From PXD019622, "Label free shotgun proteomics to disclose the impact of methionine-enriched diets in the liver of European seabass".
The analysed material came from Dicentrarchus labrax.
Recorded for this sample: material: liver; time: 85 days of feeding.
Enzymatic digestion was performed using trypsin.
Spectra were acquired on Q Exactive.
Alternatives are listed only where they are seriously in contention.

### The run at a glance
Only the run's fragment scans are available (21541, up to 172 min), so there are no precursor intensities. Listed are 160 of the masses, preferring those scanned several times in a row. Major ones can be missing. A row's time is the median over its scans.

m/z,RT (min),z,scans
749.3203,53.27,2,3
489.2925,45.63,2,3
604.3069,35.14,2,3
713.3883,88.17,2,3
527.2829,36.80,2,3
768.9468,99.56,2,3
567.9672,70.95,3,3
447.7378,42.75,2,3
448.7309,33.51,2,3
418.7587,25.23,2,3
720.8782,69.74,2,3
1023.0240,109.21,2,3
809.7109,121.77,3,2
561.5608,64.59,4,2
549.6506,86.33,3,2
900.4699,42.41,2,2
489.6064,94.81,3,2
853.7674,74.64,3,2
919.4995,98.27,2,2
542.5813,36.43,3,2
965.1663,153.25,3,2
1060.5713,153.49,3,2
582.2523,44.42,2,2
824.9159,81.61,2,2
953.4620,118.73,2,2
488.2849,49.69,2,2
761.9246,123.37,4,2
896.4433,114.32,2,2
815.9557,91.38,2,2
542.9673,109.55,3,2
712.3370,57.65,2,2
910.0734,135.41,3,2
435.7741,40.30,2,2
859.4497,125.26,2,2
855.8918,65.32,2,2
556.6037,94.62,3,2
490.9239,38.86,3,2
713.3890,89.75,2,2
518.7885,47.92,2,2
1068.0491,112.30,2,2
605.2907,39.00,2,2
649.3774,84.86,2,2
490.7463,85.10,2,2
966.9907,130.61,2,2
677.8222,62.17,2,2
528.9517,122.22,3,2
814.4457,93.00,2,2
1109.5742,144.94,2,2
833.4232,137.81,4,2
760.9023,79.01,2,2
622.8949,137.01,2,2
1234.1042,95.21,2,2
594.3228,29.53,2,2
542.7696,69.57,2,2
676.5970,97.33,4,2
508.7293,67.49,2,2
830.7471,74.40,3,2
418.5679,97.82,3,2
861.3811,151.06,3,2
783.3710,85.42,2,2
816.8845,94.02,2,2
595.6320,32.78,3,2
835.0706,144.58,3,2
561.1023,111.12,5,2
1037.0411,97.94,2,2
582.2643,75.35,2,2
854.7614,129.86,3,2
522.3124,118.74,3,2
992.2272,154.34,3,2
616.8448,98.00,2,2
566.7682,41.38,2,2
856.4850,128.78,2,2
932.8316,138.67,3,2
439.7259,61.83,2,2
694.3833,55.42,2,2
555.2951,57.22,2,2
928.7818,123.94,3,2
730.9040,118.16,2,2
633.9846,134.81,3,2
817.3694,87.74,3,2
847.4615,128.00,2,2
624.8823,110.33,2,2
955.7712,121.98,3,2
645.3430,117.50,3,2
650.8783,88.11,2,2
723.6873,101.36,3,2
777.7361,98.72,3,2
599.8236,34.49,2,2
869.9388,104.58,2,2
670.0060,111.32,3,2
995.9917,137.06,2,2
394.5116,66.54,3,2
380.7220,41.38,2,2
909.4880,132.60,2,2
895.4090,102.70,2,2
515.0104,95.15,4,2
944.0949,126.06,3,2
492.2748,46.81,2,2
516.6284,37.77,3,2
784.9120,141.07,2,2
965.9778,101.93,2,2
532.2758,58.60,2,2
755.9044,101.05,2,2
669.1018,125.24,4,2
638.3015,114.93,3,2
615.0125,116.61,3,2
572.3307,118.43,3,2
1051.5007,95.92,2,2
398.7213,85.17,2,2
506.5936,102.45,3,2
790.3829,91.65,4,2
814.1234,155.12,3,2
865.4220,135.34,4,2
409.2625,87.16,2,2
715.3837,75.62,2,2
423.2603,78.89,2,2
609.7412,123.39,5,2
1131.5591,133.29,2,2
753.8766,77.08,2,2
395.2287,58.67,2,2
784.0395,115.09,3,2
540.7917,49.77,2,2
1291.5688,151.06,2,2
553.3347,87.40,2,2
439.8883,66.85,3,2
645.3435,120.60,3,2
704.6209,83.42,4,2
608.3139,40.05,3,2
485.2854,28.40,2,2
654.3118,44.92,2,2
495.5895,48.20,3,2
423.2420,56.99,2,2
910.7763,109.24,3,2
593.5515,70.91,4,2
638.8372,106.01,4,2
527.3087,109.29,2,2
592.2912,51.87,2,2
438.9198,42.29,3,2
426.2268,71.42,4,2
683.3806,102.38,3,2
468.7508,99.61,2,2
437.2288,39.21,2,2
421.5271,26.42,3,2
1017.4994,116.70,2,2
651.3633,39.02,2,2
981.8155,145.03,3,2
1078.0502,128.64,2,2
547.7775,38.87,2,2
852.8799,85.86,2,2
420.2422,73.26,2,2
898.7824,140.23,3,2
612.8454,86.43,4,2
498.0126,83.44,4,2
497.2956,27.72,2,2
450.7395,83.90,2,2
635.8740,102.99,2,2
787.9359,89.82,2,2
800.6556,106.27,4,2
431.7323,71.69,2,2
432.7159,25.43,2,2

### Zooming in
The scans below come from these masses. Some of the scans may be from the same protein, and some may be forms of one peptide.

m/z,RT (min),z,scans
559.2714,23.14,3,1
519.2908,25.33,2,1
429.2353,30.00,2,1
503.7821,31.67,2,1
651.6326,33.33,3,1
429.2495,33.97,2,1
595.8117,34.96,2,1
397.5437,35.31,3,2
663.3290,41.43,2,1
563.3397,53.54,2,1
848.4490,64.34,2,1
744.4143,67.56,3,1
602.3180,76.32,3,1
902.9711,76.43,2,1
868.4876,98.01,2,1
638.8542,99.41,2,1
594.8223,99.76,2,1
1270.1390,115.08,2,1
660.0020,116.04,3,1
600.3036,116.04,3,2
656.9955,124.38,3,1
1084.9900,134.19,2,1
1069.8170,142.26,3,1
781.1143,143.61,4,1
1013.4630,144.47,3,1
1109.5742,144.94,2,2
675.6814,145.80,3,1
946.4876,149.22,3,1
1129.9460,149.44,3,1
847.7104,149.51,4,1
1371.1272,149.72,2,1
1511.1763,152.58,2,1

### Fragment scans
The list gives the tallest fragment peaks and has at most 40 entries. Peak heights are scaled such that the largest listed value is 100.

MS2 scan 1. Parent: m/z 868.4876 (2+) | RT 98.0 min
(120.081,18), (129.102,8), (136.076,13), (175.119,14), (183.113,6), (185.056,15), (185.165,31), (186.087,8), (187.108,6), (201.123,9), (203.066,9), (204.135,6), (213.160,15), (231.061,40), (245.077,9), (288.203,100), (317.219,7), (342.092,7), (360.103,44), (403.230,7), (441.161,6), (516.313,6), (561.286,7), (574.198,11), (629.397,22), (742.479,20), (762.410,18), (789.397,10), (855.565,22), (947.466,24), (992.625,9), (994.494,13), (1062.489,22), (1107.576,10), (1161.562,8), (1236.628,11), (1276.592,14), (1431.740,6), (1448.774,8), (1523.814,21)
Fragment matches:
y(1): 175.119
y(2): 288.203
y(3): 403.230
y(4): 516.313
y(5): 629.397
y(6): 742.479
y(7): 855.565
y(8): 992.625
y(14): 1523.814
y(14) 2+: 762.410
b(2): 213.160
b(10): 994.494
b(11): 1107.576
b(14): 1448.774
b(14)-NH3: 1431.740
a(2): 185.165
internal VT-H2O: 183.113
internal SD-H2O: 185.056
internal VT: 201.123
internal SD: 203.066
What it could be:
  IVTGGSDNHLILLDLR (99%)
From: Serine hydroxymethyltransferase (A0A8P4GJ62)

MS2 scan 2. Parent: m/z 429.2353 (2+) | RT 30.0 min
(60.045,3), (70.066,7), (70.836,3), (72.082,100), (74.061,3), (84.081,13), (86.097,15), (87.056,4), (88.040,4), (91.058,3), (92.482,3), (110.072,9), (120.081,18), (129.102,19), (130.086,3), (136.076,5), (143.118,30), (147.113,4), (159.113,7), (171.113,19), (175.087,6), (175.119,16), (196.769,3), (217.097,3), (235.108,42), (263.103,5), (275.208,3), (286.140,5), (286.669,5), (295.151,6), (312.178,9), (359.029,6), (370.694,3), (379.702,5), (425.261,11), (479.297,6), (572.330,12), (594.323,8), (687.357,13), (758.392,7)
Fragment matches:
y(1): 175.119
y(2): 312.178
y(3): 425.261
y(4): 572.330
y(4) 2+: 286.669
y(5): 687.357
y(6): 758.392
y(6) 2+: 379.702
b(2): 171.113
b(3): 286.140
y(2)-NH3: 295.151
y(6)-H2O 2+: 370.694
a(2): 143.118
internal DF-CO: 235.108
internal DF: 263.103
V immonium: 72.082
L/I immonium: 86.097
D immonium: 88.040
H immonium: 110.072
F immonium: 120.081
What it could be:
  VADFIHR (99%)
From: Serine hydroxymethyltransferase (A0A8P4GJ62)

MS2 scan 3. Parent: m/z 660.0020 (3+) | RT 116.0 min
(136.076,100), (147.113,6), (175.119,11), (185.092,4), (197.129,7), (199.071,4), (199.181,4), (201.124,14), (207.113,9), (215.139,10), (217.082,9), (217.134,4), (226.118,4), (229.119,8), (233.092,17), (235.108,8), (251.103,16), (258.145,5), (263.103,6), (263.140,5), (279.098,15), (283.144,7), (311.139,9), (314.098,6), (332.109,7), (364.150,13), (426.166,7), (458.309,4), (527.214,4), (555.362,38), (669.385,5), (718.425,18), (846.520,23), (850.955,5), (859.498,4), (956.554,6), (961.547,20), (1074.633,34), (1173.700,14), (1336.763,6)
Fragment matches:
y(1): 175.119
y(4): 458.309
y(5): 555.362
y(6): 718.425
y(7): 846.520
y(8): 961.547
y(9): 1074.633
y(10): 1173.700
y(11): 1336.763
b(2): 279.098
a(2): 251.103
internal DT-H2O: 199.071
internal LD-CO: 201.124
internal DT: 217.082
internal LD: 229.119
internal DF-CO: 235.108
internal DF: 263.103
internal YV: 263.140
internal FY-CO: 283.144
internal FY: 311.139
internal DTD-H2O: 314.098
internal DTD: 332.109
internal TDF: 364.150
internal DFY: 426.166
internal TDFY: 527.214
Y immonium: 136.076
What it could be:
  YDTDFYVLDKYPLAVR (99%)
From: Aspartate--tRNA ligase, cytoplasmic (dars1, A0A8C4I1I2)

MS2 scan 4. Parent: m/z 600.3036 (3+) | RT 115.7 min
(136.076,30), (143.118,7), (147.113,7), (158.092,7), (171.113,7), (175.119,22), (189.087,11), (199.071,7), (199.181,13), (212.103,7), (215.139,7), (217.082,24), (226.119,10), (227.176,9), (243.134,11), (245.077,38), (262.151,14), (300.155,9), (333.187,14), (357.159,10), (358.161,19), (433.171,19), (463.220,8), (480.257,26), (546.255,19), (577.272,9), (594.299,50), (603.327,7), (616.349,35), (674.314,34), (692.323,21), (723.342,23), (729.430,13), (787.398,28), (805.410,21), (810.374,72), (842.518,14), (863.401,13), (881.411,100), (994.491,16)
Fragment matches:
y(1): 175.119
y(2): 262.151
y(3): 333.187
y(4): 480.257
y(5): 594.299
y(6): 723.342
y(7): 810.374
y(8): 881.411
y(9): 994.491
b(6): 692.323
b(7): 805.410
y(1)-NH3: 158.092
y(5)-NH3: 577.272
y(8)-H2O: 863.401
b(2)-H2O: 212.103
b(4)-NH3: 433.171
b(5)-NH3: 546.255
b(6)-H2O: 674.314
b(7)-H2O: 787.398
internal GL-CO: 143.118
internal GL: 171.113
internal SE-CO: 189.087
internal SE-H2O: 199.071
internal LI-CO: 199.181
internal LE-CO: 215.139
internal SE: 217.082
internal LI: 227.176
internal LE: 243.134
internal GLE: 300.155
internal YGLE: 463.220
Y immonium: 136.076
What it could be:
  QTYGLELIASENFASR (99%)
From: Serine hydroxymethyltransferase (A0A8P4GJ62)

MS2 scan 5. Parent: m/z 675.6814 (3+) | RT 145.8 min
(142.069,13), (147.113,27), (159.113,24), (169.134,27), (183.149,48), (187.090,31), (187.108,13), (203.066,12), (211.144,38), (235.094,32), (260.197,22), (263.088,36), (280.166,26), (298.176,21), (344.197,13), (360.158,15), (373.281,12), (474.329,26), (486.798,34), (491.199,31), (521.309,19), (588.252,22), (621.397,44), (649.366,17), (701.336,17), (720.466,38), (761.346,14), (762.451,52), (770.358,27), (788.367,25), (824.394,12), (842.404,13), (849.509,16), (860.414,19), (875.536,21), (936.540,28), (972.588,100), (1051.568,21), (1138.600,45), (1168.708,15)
Fragment matches:
y(1): 147.113
y(2): 260.197
y(3): 373.281
y(4): 474.329
y(5): 621.397
y(6): 720.466
y(7): 849.509
y(8): 936.540
y(9): 1051.568
y(10): 1138.600
b(2): 263.088
b(4): 491.199
b(5): 588.252
b(6): 701.336
b(7): 788.367
b(7)-H2O: 770.358
a(2): 235.094
internal SV-CO: 159.113
internal PL-CO: 183.149
internal SV: 187.108
internal SD: 203.066
internal PL: 211.144
internal PLS-H2O: 280.166
internal PLS: 298.176
internal MLD: 360.158
What it could be:
  MMLDPLSVSDSEVFTIIK (99%)
From: Serine hydroxymethyltransferase (A0A8P4GJ62)

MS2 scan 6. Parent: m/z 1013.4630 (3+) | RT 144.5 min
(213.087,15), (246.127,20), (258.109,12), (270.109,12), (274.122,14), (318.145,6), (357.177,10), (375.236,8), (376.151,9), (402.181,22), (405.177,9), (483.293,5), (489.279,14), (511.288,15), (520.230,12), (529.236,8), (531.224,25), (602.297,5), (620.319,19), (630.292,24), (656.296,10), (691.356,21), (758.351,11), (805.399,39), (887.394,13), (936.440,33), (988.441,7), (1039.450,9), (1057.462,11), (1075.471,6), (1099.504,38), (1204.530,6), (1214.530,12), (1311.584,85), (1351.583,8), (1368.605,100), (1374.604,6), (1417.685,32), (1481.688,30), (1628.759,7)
Fragment matches:
y(3): 375.236
y(4): 489.279
y(5): 620.319
y(6): 691.356
y(7): 805.399
y(8): 936.440
y(9): 1099.504
y(10): 1214.530
y(11): 1311.584
y(11) 2+: 656.296
y(12): 1368.605
y(13): 1481.688
y(14): 1628.759
b(2): 274.122
b(3): 402.181
b(4): 531.224
b(5): 630.292
b(7): 758.351
b(8): 887.394
b(9): 988.441
b(10): 1075.471
y(12)-NH3: 1351.583
b(10)-H2O: 1057.462
b(11)-H2O: 1204.530
a(2): 246.127
a(5): 602.297
internal PD: 213.087
internal QE: 258.109
internal GPD: 270.109
internal QEV: 357.177
internal PDY: 376.151
What it could be:
  C(cam)LQEVGAETSFSTFLGPDYMNAMNSLR (99%)
From: Serotransferrin (C3TVB1)

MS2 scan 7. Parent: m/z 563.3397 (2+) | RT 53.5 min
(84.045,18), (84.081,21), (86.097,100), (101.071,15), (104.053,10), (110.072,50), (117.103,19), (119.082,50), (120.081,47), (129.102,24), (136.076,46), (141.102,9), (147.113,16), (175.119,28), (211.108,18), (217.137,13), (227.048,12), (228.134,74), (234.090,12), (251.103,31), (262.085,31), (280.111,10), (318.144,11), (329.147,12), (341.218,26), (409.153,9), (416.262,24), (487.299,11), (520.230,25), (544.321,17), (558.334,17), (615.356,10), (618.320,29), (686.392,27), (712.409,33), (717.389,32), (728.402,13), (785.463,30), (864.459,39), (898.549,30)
Fragment matches:
y(1): 175.119
y(3): 416.262
y(4): 487.299
y(5): 558.334
y(6): 686.392
y(7): 785.463
y(8): 898.549
b(2): 228.134
b(3): 341.218
b(2)-NH3: 211.108
Q-NH3 immonium: 84.045
L/I immonium: 86.097
Q immonium: 101.071
What it could be:
  VQLVQAAIQR (99%)
From: Microtubule-actin cross-linking factor 1 (macf1a, A0A8C4I9L4)
Looks chimeric with: TC(cam)FVSDLQR, 2+, precursor 563.27. Ions: b(2) 262.085, b(3) 409.153, y(5) 618.320, y(6) 717.389, y(7) 864.459

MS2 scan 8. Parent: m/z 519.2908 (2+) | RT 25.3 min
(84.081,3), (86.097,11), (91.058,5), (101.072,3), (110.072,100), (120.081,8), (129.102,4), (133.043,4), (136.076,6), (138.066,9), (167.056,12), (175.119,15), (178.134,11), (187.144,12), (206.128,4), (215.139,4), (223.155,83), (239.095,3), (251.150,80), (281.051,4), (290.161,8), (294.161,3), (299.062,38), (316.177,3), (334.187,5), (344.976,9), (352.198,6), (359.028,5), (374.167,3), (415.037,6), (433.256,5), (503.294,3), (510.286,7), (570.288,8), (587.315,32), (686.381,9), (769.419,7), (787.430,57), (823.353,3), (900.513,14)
Fragment matches:
y(1): 175.119
y(5): 587.315
y(5) 2+: 294.161
y(6): 686.381
y(7): 787.430
y(8): 900.513
b(2): 251.150
b(3): 352.198
y(3)-NH3: 374.167
y(5)-NH3: 570.288
y(7)-H2O: 769.419
b(3)-H2O: 334.187
b(4)-H2O: 433.256
a(2): 223.155
parent-H2O 2+: 510.286
internal LT-CO: 187.144
internal LT: 215.139
L/I immonium: 86.097
H immonium: 110.072
What it could be:
  HLTVPVSER (99%)
From: Serotransferrin (C3TVB1)

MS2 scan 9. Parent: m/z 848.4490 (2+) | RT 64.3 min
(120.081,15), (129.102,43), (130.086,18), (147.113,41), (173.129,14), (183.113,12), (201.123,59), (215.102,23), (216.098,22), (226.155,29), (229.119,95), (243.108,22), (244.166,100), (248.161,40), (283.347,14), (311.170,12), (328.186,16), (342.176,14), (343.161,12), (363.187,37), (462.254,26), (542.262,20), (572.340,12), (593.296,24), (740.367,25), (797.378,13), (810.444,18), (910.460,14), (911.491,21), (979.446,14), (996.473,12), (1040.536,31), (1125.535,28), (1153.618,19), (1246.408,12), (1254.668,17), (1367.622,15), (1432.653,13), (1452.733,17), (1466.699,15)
Fragment matches:
y(1): 147.113
y(2): 244.166
y(5): 572.340
y(7): 810.444
y(8): 911.491
y(9): 1040.536
y(10): 1153.618
y(11): 1254.668
b(2): 215.102
b(3): 328.186
b(13): 1452.733
y(1)-H2O: 129.102
y(1)-NH3: 130.086
y(2)-H2O: 226.155
internal DLN: 343.161
What it could be:
  VDLNTLETTHTNIPK (99%)
From: Dipeptidase (dpep1, A0A8C4I3W5)
Looks chimeric with: VEVNQEQQFMVDTK, 2+, precursor 847.91. Ions: b(2) 229.119, y(2) 248.161, y(3) 363.187, y(4) 462.254, y(5) 593.296, y(6) 740.367, y(11) 1367.622, y(12) 1466.699

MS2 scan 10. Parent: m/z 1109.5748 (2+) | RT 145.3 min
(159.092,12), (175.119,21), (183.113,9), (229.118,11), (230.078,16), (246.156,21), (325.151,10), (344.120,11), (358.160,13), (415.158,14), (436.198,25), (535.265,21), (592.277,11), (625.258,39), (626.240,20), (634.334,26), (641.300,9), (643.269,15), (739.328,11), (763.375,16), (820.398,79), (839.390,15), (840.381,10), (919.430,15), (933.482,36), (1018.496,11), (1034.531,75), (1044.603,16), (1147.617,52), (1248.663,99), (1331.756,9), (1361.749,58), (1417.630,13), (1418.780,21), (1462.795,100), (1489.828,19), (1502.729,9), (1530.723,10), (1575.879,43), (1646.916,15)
Fragment matches:
y(1): 175.119
y(3): 436.198
y(4): 535.265
y(5): 634.334
y(6): 763.375
y(7): 820.398
y(8): 933.482
y(9): 1034.531
y(10): 1147.617
y(11): 1248.663
y(12): 1361.749
y(13): 1462.795
y(14): 1575.879
y(15): 1646.916
b(2): 229.118
b(6): 643.269
b(3)-H2O: 325.151
b(6)-H2O: 625.258
b(6)-NH3: 626.240
b(7)-NH3: 739.328
b(8)-H2O: 839.390
b(8)-NH3: 840.381
internal ND: 230.078
internal NDN: 344.120
internal NDNA: 415.158
What it could be:
  EVNDNALTLTLTIGEVVC(cam)TR (99%)
From: Cellular retinoic acid-binding protein 1 (A0A8C4EBW9)

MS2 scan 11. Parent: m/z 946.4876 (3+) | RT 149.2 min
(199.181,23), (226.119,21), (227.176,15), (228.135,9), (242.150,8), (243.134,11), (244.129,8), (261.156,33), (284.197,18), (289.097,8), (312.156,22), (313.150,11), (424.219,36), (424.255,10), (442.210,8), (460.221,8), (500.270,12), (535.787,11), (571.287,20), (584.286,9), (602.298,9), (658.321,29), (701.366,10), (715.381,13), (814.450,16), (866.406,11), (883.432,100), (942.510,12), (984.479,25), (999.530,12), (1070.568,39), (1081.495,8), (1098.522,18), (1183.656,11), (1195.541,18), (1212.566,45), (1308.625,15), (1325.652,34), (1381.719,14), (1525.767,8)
Fragment matches:
y(2): 261.156
y(3): 424.219
y(4): 571.287
y(5): 658.321
y(7): 883.432
y(8): 984.479
y(9): 1098.522
y(10): 1212.566
y(11): 1325.652
y(13): 1525.767
b(2): 227.176
b(3): 284.197
b(6): 602.298
b(7): 715.381
b(8): 814.450
b(9): 942.510
b(10): 999.530
b(11): 1070.568
b(12): 1183.656
y(2)-NH3: 244.129
y(7)-NH3: 866.406
y(9)-NH3: 1081.495
y(10)-NH3: 1195.541
y(11)-NH3: 1308.625
b(6)-H2O: 584.286
b(14)-H2O: 1381.719
a(2): 199.181
internal PQ: 226.119
internal VQ: 228.135
internal LGA: 242.150
internal LE: 243.134
internal GAC(cam): 289.097
internal NTP: 313.150
internal C(cam)SIV: 460.221
What it could be:
  ILGAC(cam)SIVQGALESILNNTPQSFYNK (99%)
From: Tyrosine aminotransferase (tat, A0A8P4G758)

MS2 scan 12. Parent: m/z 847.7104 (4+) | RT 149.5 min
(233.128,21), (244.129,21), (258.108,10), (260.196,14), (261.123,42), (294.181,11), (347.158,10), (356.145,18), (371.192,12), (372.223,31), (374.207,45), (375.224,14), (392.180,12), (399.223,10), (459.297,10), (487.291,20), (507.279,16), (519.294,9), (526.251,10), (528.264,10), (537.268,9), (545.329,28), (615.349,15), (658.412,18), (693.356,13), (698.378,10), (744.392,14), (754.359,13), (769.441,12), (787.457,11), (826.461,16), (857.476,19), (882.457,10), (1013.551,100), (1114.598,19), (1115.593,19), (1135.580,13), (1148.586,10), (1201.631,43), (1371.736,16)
Fragment matches:
y(2): 260.196
y(3): 375.224
y(5): 545.329
y(6): 658.412
y(7): 787.457
y(9): 1013.551
y(9) 2+: 507.279
y(10): 1114.598
y(11): 1201.631
y(13): 1371.736
b(3): 392.180
y(7)-H2O: 769.441
internal YP-CO: 233.128
internal DK: 244.129
internal QE: 258.108
internal YP: 261.123
internal PEE: 356.145
internal IQE: 371.192
internal IYP: 374.207
internal PTLS: 399.223
internal PYLI: 487.291
internal PEELG: 526.251
internal PTLSE: 528.264
internal IYPY: 537.268
internal PYLIQ: 615.349
internal PYLIQE: 744.392
y(10) isotope: 1115.593
What it could be:
  DIYPYLIQELKPTLSELGISTPEELGIDKL (90%)
From: Cytochrome c oxidase subunit 5A, mitochondrial (LOC127352107, A0A8C4NX19)

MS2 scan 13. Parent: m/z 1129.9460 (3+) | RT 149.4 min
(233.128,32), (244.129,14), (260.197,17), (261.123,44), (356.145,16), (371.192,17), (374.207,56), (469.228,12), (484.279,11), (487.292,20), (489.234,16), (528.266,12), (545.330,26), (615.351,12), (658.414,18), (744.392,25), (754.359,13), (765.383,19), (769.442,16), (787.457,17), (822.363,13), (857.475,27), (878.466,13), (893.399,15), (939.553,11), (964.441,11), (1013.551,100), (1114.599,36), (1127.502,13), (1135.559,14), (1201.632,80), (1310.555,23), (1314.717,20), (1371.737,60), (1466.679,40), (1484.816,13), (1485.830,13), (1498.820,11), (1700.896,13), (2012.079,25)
The same neutral mass as scan 12, at another charge and at about the same time. Recurring here: that scan's y(2), y(5), y(6), y(7), y(9), y(10), y(11) and y(13).
Fragment matches:
y(2): 260.197
y(5): 545.330
y(6): 658.414
y(7): 787.457
y(9): 1013.551
y(10): 1114.599
y(11): 1201.632
y(12): 1314.717
y(13): 1371.737
y(14): 1484.816
y(16): 1700.896
y(19): 2012.079
y(27) 2+: 1498.820
b(4): 489.234
b(6): 765.383
b(7): 878.466
b(9): 1135.559
y(7)-H2O: 769.442
internal YP-CO: 233.128
internal DK: 244.129
internal YP: 261.123
internal PEE: 356.145
internal IQE: 371.192
internal IYP: 374.207
internal PEEL: 469.228
internal LIQE: 484.279
internal PYLI: 487.292
internal PTLSE: 528.266
internal PYLIQ: 615.351
internal PYLIQE: 744.392
y(14) isotope: 1485.830
What it could be:
  DIYPYLIQELKPTLSELGISTPEELGIDKL (99%)
From: Cytochrome c oxidase subunit 5A, mitochondrial (LOC127352107, A0A8C4NX19)

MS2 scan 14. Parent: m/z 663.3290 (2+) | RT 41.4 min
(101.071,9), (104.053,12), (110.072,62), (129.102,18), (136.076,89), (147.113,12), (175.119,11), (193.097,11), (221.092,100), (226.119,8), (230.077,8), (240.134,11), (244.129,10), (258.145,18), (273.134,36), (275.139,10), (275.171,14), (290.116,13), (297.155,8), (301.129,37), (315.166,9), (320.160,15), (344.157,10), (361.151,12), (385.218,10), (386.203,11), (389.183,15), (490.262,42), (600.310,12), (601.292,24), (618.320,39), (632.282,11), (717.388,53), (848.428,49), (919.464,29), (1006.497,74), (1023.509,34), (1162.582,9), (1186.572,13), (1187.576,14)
Fragment matches:
y(1): 147.113
y(2): 275.171
y(4): 490.262
y(5): 618.320
y(6): 717.388
y(7): 848.428
y(8): 919.464
y(9): 1006.497
y(11): 1162.582
b(2): 221.092
b(3): 320.160
y(1)-H2O: 129.102
y(2)-NH3: 258.145
y(3)-H2O: 385.218
y(3)-NH3: 386.203
y(5)-H2O: 600.310
y(5)-NH3: 601.292
b(4)-H2O: 389.183
a(2): 193.097
internal GVS-H2O: 226.119
internal GVS: 244.129
internal SAM: 290.116
internal VQS-H2O: 297.155
internal VQS: 315.166
internal QSQ: 344.157
Q immonium: 101.071
M immonium: 104.053
Y immonium: 136.076
What it could be:
  YGVSAMVQSQQK (99%)
From: Aspartate--tRNA ligase, cytoplasmic (dars1, A0A8C4I1I2)

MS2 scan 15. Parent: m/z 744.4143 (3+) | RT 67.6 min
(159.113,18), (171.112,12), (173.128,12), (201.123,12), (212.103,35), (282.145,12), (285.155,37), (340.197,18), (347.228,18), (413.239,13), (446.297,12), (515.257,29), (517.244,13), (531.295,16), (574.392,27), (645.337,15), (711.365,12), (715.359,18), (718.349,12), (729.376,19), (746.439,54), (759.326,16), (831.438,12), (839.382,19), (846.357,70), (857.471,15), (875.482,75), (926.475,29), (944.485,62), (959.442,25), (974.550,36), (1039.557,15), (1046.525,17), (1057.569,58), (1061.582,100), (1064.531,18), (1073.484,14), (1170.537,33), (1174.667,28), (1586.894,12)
Fragment matches:
y(3): 347.228
y(4): 446.297
y(5): 574.392
y(7): 746.439
y(8): 875.482
y(9): 974.550
y(10): 1061.582
y(10) 2+: 531.295
y(11): 1174.667
y(15): 1586.894
b(2): 171.112
b(3): 285.155
b(5): 517.244
b(6): 645.337
b(9): 944.485
b(10): 1057.569
y(8)-H2O: 857.471
b(9)-H2O: 926.475
b(10)-H2O: 1039.557
internal IS-CO: 173.128
internal IS: 201.123
internal PTTI: 413.239
What it could be:
  IGNMTKPTTIISVEGDKVTVK (99%)
From: Cellular retinoic acid-binding protein 1 (A0A8C4EBW9)

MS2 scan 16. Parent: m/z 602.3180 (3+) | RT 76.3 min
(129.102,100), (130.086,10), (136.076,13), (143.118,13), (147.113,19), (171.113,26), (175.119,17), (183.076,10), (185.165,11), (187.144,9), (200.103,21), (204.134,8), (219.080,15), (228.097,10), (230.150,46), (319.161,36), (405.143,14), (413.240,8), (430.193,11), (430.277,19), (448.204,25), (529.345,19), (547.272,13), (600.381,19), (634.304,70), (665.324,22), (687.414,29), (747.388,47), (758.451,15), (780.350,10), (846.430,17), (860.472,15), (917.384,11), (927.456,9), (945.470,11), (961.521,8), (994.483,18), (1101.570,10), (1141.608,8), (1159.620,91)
Fragment matches:
y(1): 147.113
y(3): 319.161
y(4): 448.204
y(5): 547.272
y(6): 634.304
y(7): 747.388
y(8): 860.472
y(9): 961.521
y(11): 1159.620
y(16) 2+: 846.430
b(2): 171.113
b(9): 945.470
y(1)-H2O: 129.102
y(1)-NH3: 130.086
y(4)-H2O: 430.193
y(11)-H2O: 1141.608
b(9)-H2O: 927.456
a(2): 143.118
internal TK: 230.150
internal GN(deam)MT: 405.143
internal PTTI: 413.240
What it could be:
  IGN(deam)MTKPTTIISVEGDK (95%)
From: Cellular retinoic acid-binding protein 1 (A0A8C4EBW9)

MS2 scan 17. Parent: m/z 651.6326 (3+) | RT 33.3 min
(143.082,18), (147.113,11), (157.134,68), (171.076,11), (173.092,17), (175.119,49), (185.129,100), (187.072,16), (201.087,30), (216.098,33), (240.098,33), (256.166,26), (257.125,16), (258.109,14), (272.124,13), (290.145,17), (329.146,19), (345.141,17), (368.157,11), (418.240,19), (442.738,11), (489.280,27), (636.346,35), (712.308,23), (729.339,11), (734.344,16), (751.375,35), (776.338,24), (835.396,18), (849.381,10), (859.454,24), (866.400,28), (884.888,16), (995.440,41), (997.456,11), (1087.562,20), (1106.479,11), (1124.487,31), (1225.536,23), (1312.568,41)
Fragment matches:
y(1): 175.119
y(2): 290.145
y(3): 418.240
y(4): 489.280
y(5): 636.346
y(6): 751.375
y(7): 866.400
y(8): 995.440
y(9): 1124.487
y(10): 1225.536
y(11): 1312.568
y(15) 2+: 884.888
b(2): 185.129
b(3): 256.166
y(6)-NH3: 734.344
y(9)-H2O: 1106.479
y(12)-NH3 2+: 712.308
y(13)-NH3 2+: 776.338
a(2): 157.134
internal AA: 143.082
internal AE-CO: 173.092
internal AE: 201.087
internal QS: 216.098
internal EQ-H2O: 240.098
internal QQ: 257.125
internal EQ: 258.109
internal AAE: 272.124
internal AEQ: 329.146
What it could be:
  LAAEQQSTEEDDFAKDR (99%)
From: Aspartate--tRNA ligase, cytoplasmic (dars1, A0A8C4I1I2)

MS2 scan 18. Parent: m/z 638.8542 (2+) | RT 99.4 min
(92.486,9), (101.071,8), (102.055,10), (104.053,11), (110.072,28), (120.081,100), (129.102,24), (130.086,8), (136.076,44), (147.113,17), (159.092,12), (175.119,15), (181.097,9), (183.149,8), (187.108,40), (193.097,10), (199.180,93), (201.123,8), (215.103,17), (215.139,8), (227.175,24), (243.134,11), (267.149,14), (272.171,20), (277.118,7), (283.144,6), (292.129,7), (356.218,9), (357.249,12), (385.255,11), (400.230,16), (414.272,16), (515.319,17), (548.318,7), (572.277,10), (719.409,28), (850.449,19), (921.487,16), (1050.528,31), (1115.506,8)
Fragment matches:
y(1): 147.113
y(3): 357.249
y(4): 414.272
y(5): 515.319
y(7): 719.409
y(8): 850.449
y(9): 921.487
y(10): 1050.528
b(2): 227.175
b(3): 356.218
y(1)-H2O: 129.102
y(1)-NH3: 130.086
a(2): 199.180
internal IE-CO: 215.139
internal IE: 243.134
E immonium: 102.055
M immonium: 104.053
F immonium: 120.081
What it could be:
  LIEAMGFTGPLK (99%)
From: Ubiquinol-cytochrome c chaperone domain-containing protein (uqcc1, A0A8P4G5B9)

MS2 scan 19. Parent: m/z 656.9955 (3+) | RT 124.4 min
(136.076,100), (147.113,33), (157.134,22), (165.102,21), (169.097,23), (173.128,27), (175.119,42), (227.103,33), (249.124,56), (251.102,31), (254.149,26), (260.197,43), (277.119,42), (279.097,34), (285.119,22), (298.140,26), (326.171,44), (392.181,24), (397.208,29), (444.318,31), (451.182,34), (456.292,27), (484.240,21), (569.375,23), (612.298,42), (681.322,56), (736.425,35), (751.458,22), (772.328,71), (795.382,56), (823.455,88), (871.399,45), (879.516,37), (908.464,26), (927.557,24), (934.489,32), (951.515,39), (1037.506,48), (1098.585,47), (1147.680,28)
Fragment matches:
y(1): 147.113
y(2): 260.197
y(4): 444.318
y(6): 736.425
y(7): 823.455
y(8): 951.515
y(9): 1098.585
b(2): 169.097
b(3): 298.140
b(4): 397.208
b(5): 484.240
b(6): 612.298
b(7): 772.328
b(8): 871.399
y(8)-NH3: 934.489
internal PE: 227.103
internal SY: 251.102
internal PEV: 326.171
internal SYEA: 451.182
Y immonium: 136.076
What it could be:
  APEVSQC(cam)VFQSYEAILK (99%)
From: AP complex subunit beta (ap1b1, A0A8C4IGX0)

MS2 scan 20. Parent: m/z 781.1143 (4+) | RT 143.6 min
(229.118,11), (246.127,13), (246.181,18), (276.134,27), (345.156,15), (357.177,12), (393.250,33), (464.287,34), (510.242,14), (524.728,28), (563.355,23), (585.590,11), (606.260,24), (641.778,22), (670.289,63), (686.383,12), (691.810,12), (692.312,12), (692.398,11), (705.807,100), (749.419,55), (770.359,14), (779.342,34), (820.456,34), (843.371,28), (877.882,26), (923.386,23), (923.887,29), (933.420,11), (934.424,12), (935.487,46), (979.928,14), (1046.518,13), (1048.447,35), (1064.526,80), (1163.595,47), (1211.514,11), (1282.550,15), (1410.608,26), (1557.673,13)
Fragment matches:
y(2): 246.181
y(3): 393.250
y(4): 464.287
y(5): 563.355
y(6): 692.398
y(7): 749.419
y(8): 820.456
y(9): 935.487
y(10): 1064.526
y(11): 1163.595
b(4): 510.242
b(6): 770.359
b(7): 933.420
b(8): 1048.447
b(8) 2+: 524.728
b(9): 1211.514
b(9) 2+: 606.260
b(10): 1282.550
b(10) 2+: 641.778
b(11) 2+: 670.289
b(12): 1410.608
b(12) 2+: 705.807
b(13): 1557.673
b(13) 2+: 779.342
b(14) 2+: 843.371
b(15) 2+: 923.386
b(16) 2+: 979.928
y(10)-H2O: 1046.518
internal VE: 229.118
internal FQ: 276.134
internal AGEV: 357.177
b(15) 2+ isotope: 923.887
b(7) isotope: 934.424
What it could be:
  SHREPYYDYAGAFQC(cam)LVEDAGEVAFVK (99%)
From: Serotransferrin (C3TVB1)

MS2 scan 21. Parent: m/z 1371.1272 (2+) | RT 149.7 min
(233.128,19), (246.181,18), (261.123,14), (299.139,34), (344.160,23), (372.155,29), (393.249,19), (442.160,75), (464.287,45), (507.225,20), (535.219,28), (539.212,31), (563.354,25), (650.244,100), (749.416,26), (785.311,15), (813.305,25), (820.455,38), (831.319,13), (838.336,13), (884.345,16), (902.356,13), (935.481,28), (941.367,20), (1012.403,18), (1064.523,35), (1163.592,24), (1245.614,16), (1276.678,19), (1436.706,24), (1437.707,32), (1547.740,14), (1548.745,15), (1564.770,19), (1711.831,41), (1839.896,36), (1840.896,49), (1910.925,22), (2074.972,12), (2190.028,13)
Relative to scan 20, this peptide measures about 380.19 Da lighter. Shared peaks include scan 20's y(3), y(4), y(5), y(7), y(8), y(9), y(10) and y(11). Shifted by that mass: scan 20's b(9) to 831.319 (b(6) here), b(10) to 902.356 (b(7) here).
Fragment matches:
y(2): 246.181
y(3): 393.249
y(4): 464.287
y(5): 563.354
y(7): 749.416
y(8): 820.455
y(9): 935.481
y(10): 1064.523
y(11): 1163.592
y(12): 1276.678
y(13): 1436.706
y(14): 1564.770
y(15): 1711.831
y(17): 1839.896
y(18): 1910.925
b(6): 831.319
b(7): 902.356
y(14)-NH3: 1547.740
b(3)-H2O: 372.155
b(4)-H2O: 535.219
b(5)-H2O: 650.244
b(6)-H2O: 813.305
b(7)-H2O: 884.345
b(8)-H2O: 941.367
b(9)-H2O: 1012.403
internal PY-CO: 233.128
internal PY: 261.123
internal YYD: 442.160
internal PYYD: 539.212
y(13) isotope: 1437.707
y(14)-NH3 isotope: 1548.745
y(17) isotope: 1840.896
What it could be:
  EPYYDYAGAFQC(cam)LVEDAGEVAFVK (99%)
From: Serotransferrin (C3TVB1)

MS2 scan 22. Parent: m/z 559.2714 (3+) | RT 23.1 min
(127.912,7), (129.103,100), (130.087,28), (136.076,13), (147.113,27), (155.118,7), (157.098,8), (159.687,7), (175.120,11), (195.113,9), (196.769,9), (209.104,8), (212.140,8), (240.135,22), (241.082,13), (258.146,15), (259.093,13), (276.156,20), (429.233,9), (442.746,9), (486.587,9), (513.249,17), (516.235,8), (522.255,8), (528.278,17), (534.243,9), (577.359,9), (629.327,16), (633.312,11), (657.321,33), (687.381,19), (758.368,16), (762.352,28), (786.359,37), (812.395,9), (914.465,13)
Fragment matches:
y(1): 147.113
y(2): 276.156
y(4): 534.243
y(5): 633.312
y(6): 762.352
b(4): 528.278
b(5): 657.321
b(6): 786.359
b(7): 914.465
b(8) 2+: 522.255
y(1)-H2O: 129.103
y(1)-NH3: 130.087
y(2)-H2O: 258.146
y(4)-H2O: 516.235
b(8)-H2O 2+: 513.249
a(5): 629.327
a(6): 758.368
internal EE-H2O: 241.082
internal EE: 259.093
What it could be:
  RLEEEEKEVEEEK (99%)
From: Microtubule-actin cross-linking factor 1 (macf1a, A0A8C4I9L4)

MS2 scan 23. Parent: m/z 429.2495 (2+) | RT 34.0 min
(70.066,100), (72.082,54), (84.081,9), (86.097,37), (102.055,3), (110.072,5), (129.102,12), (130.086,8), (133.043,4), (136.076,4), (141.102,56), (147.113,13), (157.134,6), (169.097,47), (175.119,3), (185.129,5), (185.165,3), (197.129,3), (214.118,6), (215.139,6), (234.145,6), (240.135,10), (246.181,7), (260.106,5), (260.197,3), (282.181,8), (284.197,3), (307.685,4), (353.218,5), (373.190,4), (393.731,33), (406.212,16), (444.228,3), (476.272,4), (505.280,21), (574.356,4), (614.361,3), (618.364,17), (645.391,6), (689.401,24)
Fragment matches:
y(1): 147.113
y(2): 246.181
y(3): 406.212
y(4): 505.280
y(5): 618.364
y(6): 689.401
y(7) 2+: 393.731
b(2): 169.097
b(3): 240.135
b(4): 353.218
y(1)-H2O: 129.102
y(1)-NH3: 130.086
a(2): 141.102
internal AI-CO: 157.134
internal AI: 185.129
internal VC(cam): 260.106
internal PAI: 282.181
internal AIV: 284.197
internal IVC(cam): 373.190
internal AIVC(cam): 444.228
P immonium: 70.066
V immonium: 72.082
K-NH3 immonium: 84.081
L/I immonium: 86.097
C(cam) immonium: 133.043
What it could be:
  APAIVC(cam)VK (99%)
From: Serotransferrin (C3TVB1)

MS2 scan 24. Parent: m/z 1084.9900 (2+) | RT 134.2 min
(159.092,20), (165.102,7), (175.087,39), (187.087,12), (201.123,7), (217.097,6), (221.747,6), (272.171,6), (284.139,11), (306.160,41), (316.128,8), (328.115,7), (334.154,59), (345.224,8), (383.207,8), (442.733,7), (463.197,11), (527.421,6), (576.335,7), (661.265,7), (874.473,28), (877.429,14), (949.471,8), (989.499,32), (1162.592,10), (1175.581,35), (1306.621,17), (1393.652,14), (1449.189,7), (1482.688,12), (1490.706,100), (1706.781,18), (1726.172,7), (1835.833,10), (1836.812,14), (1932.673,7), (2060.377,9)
Fragment matches: nothing assigned
What it could be: no peptide assigned

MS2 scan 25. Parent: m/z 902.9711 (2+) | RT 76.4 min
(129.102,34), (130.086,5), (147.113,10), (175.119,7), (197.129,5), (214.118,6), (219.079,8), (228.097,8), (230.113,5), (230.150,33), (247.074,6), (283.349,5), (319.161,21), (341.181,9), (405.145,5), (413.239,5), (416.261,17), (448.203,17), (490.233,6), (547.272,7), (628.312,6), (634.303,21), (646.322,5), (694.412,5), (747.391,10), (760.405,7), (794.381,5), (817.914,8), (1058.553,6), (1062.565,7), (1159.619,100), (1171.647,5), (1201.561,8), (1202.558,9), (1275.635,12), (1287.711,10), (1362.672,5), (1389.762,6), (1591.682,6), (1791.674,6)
Same neutral mass as scan 16, at another charge and at about the same time. The peaks in common include that scan's y(1), y(3), y(4), y(5), y(6), y(7) and y(11).
Fragment matches:
y(1): 147.113
y(3): 319.161
y(4): 448.203
y(5): 547.272
y(6): 634.303
y(7): 747.391
y(10): 1062.565
y(11): 1159.619
y(12): 1287.711
y(14) 2+: 760.405
y(15) 2+: 817.914
b(6): 646.322
b(10): 1058.553
b(11): 1171.647
y(1)-H2O: 129.102
y(1)-NH3: 130.086
b(6)-H2O: 628.312
internal N(deam)M-CO: 219.079
internal TK: 230.150
internal N(deam)M: 247.074
internal GN(deam)MT: 405.145
internal PTTI: 413.239
What it could be:
  IGN(deam)MTKPTTIISVEGDK (98%)
From: Cellular retinoic acid-binding protein 1 (A0A8C4EBW9)

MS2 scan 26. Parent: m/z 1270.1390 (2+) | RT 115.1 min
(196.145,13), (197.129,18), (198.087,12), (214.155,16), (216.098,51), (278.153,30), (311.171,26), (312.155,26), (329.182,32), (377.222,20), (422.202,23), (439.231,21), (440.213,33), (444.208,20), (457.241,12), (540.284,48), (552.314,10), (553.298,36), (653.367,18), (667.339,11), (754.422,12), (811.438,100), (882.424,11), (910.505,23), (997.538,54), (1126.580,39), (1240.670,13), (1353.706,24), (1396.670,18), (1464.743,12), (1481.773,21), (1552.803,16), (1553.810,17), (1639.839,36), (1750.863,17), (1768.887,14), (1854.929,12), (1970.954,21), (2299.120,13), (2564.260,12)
Fragment matches:
y(2): 278.153
y(3): 377.222
y(4): 540.284
y(5): 653.367
y(6): 754.422
y(7): 811.438
y(8): 910.505
y(9): 997.538
y(10): 1126.580
y(12): 1353.706
y(13): 1481.773
y(14): 1552.803
y(15): 1639.839
y(17): 1854.929
b(3): 329.182
b(4): 457.241
y(13)-NH3: 1464.743
y(16)-NH3: 1750.863
b(3)-H2O: 311.171
b(3)-NH3: 312.155
b(4)-H2O: 439.231
b(4)-NH3: 440.213
b(5)-H2O: 552.314
b(5)-NH3: 553.298
b(6)-H2O: 667.339
b(8)-H2O: 882.424
b(13)-NH3: 1396.670
a(2): 214.155
internal SQ-H2O: 198.087
internal SQ: 216.098
internal SQLD: 444.208
y(14) isotope: 1553.810
What it could be:
  QISQLDSQSAQNIESVGTLYVMK (95%)
From: Fibrinogen C-terminal domain-containing protein (fga, A0A8C4DM08)

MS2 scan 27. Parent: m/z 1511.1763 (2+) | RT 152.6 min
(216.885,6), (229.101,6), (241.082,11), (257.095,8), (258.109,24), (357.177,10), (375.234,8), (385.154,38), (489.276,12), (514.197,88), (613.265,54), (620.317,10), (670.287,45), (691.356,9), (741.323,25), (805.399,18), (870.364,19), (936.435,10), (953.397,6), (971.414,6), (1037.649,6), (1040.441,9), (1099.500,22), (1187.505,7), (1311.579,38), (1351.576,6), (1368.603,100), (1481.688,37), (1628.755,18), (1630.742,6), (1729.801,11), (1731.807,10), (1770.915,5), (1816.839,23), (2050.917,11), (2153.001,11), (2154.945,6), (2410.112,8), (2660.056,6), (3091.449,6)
Relative to scan 6, this peptide measures about 17.03 Da lighter. Recurring here: that scan's y(6), y(7), y(8), y(9), y(11), y(12), y(13) and y(14). Moved by the same mass: that scan's b(2) to 257.095, b(3) to 385.154, b(4) to 514.197, b(5) to 613.265, b(7) to 741.323.
Fragment matches:
y(3): 375.234
y(4): 489.276
y(5): 620.317
y(6): 691.356
y(7): 805.399
y(8): 936.435
y(9): 1099.500
y(11): 1311.579
y(12): 1368.603
y(13): 1481.688
y(14): 1628.755
y(15): 1729.801
y(16): 1816.839
y(18): 2050.917
b(2): 257.095
b(3): 385.154
b(4): 514.197
b(5): 613.265
b(6): 670.287
b(7): 741.323
b(8): 870.364
b(9): 971.414
y(12)-NH3: 1351.576
b(9)-H2O: 953.397
b(10)-H2O: 1040.441
b(11)-H2O: 1187.505
a(2): 229.101
internal QE: 258.109
internal QEV: 357.177
What it could be:
  C(pyrocam)LQEVGAETSFSTFLGPDYMNAMNSLR (75%)
From: Serotransferrin (C3TVB1), if the peptide is right

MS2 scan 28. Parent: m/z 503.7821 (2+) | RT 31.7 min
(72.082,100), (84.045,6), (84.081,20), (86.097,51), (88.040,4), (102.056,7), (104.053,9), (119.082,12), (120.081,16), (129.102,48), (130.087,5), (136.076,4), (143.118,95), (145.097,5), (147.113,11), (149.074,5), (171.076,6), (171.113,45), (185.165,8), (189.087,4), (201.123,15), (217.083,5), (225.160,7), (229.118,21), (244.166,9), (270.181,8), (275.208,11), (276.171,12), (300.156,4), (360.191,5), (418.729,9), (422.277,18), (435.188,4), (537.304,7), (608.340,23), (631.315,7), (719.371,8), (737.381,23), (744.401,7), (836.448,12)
Fragment matches:
y(1): 147.113
y(2): 275.208
y(3): 422.277
y(4): 537.304
y(5): 608.340
y(6): 737.381
y(7): 836.448
y(7) 2+: 418.729
b(2): 171.113
b(3): 270.181
y(1)-H2O: 129.102
y(1)-NH3: 130.087
y(6)-H2O: 719.371
y(6)-H2O 2+: 360.191
a(2): 143.118
internal VE-CO: 201.123
internal VE: 229.118
internal FK: 276.171
internal VEA: 300.156
V immonium: 72.082
E-H2O immonium: 84.045
K-NH3 immonium: 84.081
L/I immonium: 86.097
D immonium: 88.040
E immonium: 102.056
F immonium: 120.081
What it could be:
  GLVEADFKK (99%)
From: Serine hydroxymethyltransferase (A0A8P4GJ62)

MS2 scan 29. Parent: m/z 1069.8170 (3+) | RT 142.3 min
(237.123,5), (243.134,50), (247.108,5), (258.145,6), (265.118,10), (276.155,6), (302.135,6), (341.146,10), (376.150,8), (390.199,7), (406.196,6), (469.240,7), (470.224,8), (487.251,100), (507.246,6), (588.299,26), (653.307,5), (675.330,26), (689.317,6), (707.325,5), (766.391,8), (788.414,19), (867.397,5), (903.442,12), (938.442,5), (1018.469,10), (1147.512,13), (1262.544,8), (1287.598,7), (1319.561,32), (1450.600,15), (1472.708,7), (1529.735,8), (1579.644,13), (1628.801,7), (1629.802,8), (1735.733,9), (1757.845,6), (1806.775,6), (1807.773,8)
Fragment matches:
y(2): 276.155
y(3): 390.199
y(4): 487.251
y(5): 588.299
y(6): 675.330
y(7): 788.414
y(8): 903.442
y(9): 1018.469
y(10): 1147.512
y(11): 1262.544
y(12): 1319.561
y(13): 1450.600
y(14): 1579.644
y(16): 1735.733
y(17): 1806.775
b(2): 243.134
b(3): 406.196
b(4): 507.246
b(6): 707.325
b(13): 1472.708
b(14): 1529.735
b(15): 1628.801
b(16): 1757.845
y(2)-H2O: 258.145
y(4)-H2O: 469.240
y(4)-NH3: 470.224
b(6)-H2O: 689.317
internal YT-CO: 237.123
internal YT-H2O: 247.108
internal YT: 265.118
internal TEA: 302.135
internal PNE: 341.146
b(15) isotope: 1629.802
y(17) isotope: 1807.773
What it could be:
  LEYTEALAMLHEAGVEMGDEDDLSTPNEK (99%)
From: Aspartate--tRNA ligase, cytoplasmic (dars1, A0A8C4I1I2)

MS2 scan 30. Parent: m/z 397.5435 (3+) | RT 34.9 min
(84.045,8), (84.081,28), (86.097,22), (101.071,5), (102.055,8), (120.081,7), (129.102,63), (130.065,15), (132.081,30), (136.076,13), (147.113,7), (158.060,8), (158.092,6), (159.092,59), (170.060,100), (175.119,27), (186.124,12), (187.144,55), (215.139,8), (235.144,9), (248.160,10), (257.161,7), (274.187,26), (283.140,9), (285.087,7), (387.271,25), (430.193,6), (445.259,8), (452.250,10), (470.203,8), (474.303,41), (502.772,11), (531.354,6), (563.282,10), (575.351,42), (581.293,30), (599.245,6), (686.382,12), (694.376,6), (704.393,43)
Fragment matches:
y(1): 175.119
y(2): 274.187
y(3): 387.271
y(4): 474.303
y(5): 575.351
y(6): 704.393
y(8) 2+: 445.259
y(9) 2+: 502.772
y(1)-NH3: 158.092
y(2)-NH3: 257.161
y(6)-H2O: 686.382
b(4)-NH3: 470.203
b(5)-NH3: 599.245
internal GK: 186.124
internal DGKE: 430.193
E-H2O immonium: 84.045
K-NH3 immonium: 84.081
L/I immonium: 86.097
E immonium: 102.055
W immonium: 159.092
What it could be:
  WDGKETSLVR (99%)
From: Cellular retinoic acid-binding protein 1 (A0A8C4EBW9)

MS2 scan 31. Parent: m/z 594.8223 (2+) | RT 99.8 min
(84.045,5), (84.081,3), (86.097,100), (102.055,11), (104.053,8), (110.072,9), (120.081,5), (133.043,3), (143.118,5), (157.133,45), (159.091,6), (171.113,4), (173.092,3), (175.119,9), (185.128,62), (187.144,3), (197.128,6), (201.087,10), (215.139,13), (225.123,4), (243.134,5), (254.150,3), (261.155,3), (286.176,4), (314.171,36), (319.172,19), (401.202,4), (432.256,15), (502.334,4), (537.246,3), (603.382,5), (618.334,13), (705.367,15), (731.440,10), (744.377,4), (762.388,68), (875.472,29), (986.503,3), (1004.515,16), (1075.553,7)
Fragment matches:
y(1): 175.119
y(3): 319.172
y(4): 432.256
y(5): 618.334
y(6): 705.367
y(7): 762.388
y(8): 875.472
y(9): 1004.515
y(10): 1075.553
b(2): 185.128
b(3): 314.171
y(7)-H2O: 744.377
y(9)-H2O: 986.503
a(2): 157.133
a(3): 286.176
internal LG-CO: 143.118
internal LG: 171.113
internal AE-CO: 173.092
internal AE: 201.087
internal EL-CO: 215.139
internal EL-H2O: 225.123
internal EL: 243.134
E-H2O immonium: 84.045
L/I immonium: 86.097
E immonium: 102.055
W immonium: 159.091
What it could be:
  LAELGSWLGSR (99%)
From: ATP synthase membrane subunit f (atp5mf, A0A8C4EBE8)

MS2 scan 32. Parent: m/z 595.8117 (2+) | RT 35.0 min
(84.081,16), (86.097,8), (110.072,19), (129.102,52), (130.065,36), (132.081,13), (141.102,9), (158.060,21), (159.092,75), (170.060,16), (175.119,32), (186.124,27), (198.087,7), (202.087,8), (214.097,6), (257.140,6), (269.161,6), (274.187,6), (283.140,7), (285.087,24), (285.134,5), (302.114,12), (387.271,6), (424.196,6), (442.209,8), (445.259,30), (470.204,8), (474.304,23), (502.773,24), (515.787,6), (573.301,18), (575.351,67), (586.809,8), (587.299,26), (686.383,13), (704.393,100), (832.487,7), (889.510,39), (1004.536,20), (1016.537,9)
The same neutral mass as scan 30, in a different charge state and at about the same time. Recurring here: that scan's y(1), y(2), y(3), y(4), y(5), y(6), y(8) 2+ and y(9) 2+.
Fragment matches:
y(1): 175.119
y(2): 274.187
y(3): 387.271
y(4): 474.304
y(5): 575.351
y(6): 704.393
y(7): 832.487
y(8): 889.510
y(8) 2+: 445.259
y(9): 1004.536
y(9) 2+: 502.773
b(2): 302.114
y(6)-H2O: 686.383
b(4)-NH3: 470.204
parent-H2O 2+: 586.809
parent-NH3 2+: 587.299
internal GK: 186.124
K-NH3 immonium: 84.081
L/I immonium: 86.097
W immonium: 159.092
What it could be:
  WDGKETSLVR (99%)
From: Cellular retinoic acid-binding protein 1 (A0A8C4EBW9)

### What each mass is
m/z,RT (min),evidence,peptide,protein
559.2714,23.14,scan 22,RLEEEEKEVEEEK,macf1a
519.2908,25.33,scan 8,HLTVPVSER,Serotransferrin (C3TVB1)
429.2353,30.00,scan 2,VADFIHR,Serine hydroxymethyltransferase (A0A8P4GJ62)
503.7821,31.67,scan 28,GLVEADFKK,Serine hydroxymethyltransferase (A0A8P4GJ62)
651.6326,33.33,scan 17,LAAEQQSTEEDDFAKDR,dars1
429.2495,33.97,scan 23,APAIVC(cam)VK,Serotransferrin (C3TVB1)
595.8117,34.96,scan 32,WDGKETSLVR,Cellular retinoic acid-binding protein 1 (A0A8C4EBW9)
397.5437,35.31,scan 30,WDGKETSLVR,Cellular retinoic acid-binding protein 1 (A0A8C4EBW9)
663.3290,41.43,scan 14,YGVSAMVQSQQK,dars1
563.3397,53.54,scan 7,VQLVQAAIQR,macf1a
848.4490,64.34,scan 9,VDLNTLETTHTNIPK,dpep1
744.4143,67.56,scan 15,IGNMTKPTTIISVEGDKVTVK,Cellular retinoic acid-binding protein 1 (A0A8C4EBW9)
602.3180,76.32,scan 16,IGN(deam)MTKPTTIISVEGDK,Cellular retinoic acid-binding protein 1 (A0A8C4EBW9)
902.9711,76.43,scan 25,IGN(deam)MTKPTTIISVEGDK,Cellular retinoic acid-binding protein 1 (A0A8C4EBW9)
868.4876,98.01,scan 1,IVTGGSDNHLILLDLR,Serine hydroxymethyltransferase (A0A8P4GJ62)
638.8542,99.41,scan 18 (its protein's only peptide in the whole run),LIEAMGFTGPLK,uqcc1 (rests on one peptide)
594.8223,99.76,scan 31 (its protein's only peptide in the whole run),LAELGSWLGSR,atp5mf (rests on one peptide)
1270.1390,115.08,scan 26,QISQLDSQSAQNIESVGTLYVMK,fga
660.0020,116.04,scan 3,YDTDFYVLDKYPLAVR,dars1
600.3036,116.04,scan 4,QTYGLELIASENFASR,Serine hydroxymethyltransferase (A0A8P4GJ62)
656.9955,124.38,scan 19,APEVSQC(cam)VFQSYEAILK,ap1b1
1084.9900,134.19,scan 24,unlabelled,-
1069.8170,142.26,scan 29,LEYTEALAMLHEAGVEMGDEDDLSTPNEK,dars1
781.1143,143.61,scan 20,SHREPYYDYAGAFQC(cam)LVEDAGEVAFVK,Serotransferrin (C3TVB1)
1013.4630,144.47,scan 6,C(cam)LQEVGAETSFSTFLGPDYMNAMNSLR,Serotransferrin (C3TVB1)
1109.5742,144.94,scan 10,EVNDNALTLTLTIGEVVC(cam)TR,Cellular retinoic acid-binding protein 1 (A0A8C4EBW9)
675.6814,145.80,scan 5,MMLDPLSVSDSEVFTIIK,Serine hydroxymethyltransferase (A0A8P4GJ62)
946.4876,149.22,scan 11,ILGAC(cam)SIVQGALESILNNTPQSFYNK,tat
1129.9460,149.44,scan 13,DIYPYLIQELKPTLSELGISTPEELGIDKL,"Cytochrome c oxidase subunit 5A, mitochondrial (A0A8C4NX19)"
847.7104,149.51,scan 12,DIYPYLIQELKPTLSELGISTPEELGIDKL,"Cytochrome c oxidase subunit 5A, mitochondrial (A0A8C4NX19)"
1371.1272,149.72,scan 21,EPYYDYAGAFQC(cam)LVEDAGEVAFVK,Serotransferrin (C3TVB1)
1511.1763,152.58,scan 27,C(pyrocam)LQEVGAETSFSTFLGPDYMNAMNSLR (uncertain),"Serotransferrin (C3TVB1), if the peptide is right"

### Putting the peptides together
- Scans 1, 2, 4, 5 and 28: 5 peptides of Serine hydroxymethyltransferase (A0A8P4GJ62). These scans cover residues 23-40, 46-61, 350-365 and 413-428 of its 485 residues.
- Scans 3, 14, 17 and 29: 4 peptides of Aspartate--tRNA ligase, cytoplasmic (dars1, A0A8C4I1I2). These scans cover residues 42-70, 376-404 and 414-429 of its 531 residues.
- Scans 6, 8, 20, 21 and 23: 5 peptides of Serotransferrin (C3TVB1). These scans cover residues 44-51, 193-228 and 643-669 of its 691 residues. Scan 27 may belong here too.
- Scans 7 and 22: 2 peptides of Microtubule-actin cross-linking factor 1 (macf1a, A0A8C4I9L4). These scans cover residues 1377-1389 and 6072-6081 of its 7858 residues.
- Scans 10, 15, 16, 25, 30 and 32: 4 peptides of Cellular retinoic acid-binding protein 1 (A0A8C4EBW9). These scans cover residues 91-111 and 156-185 of its 191 residues.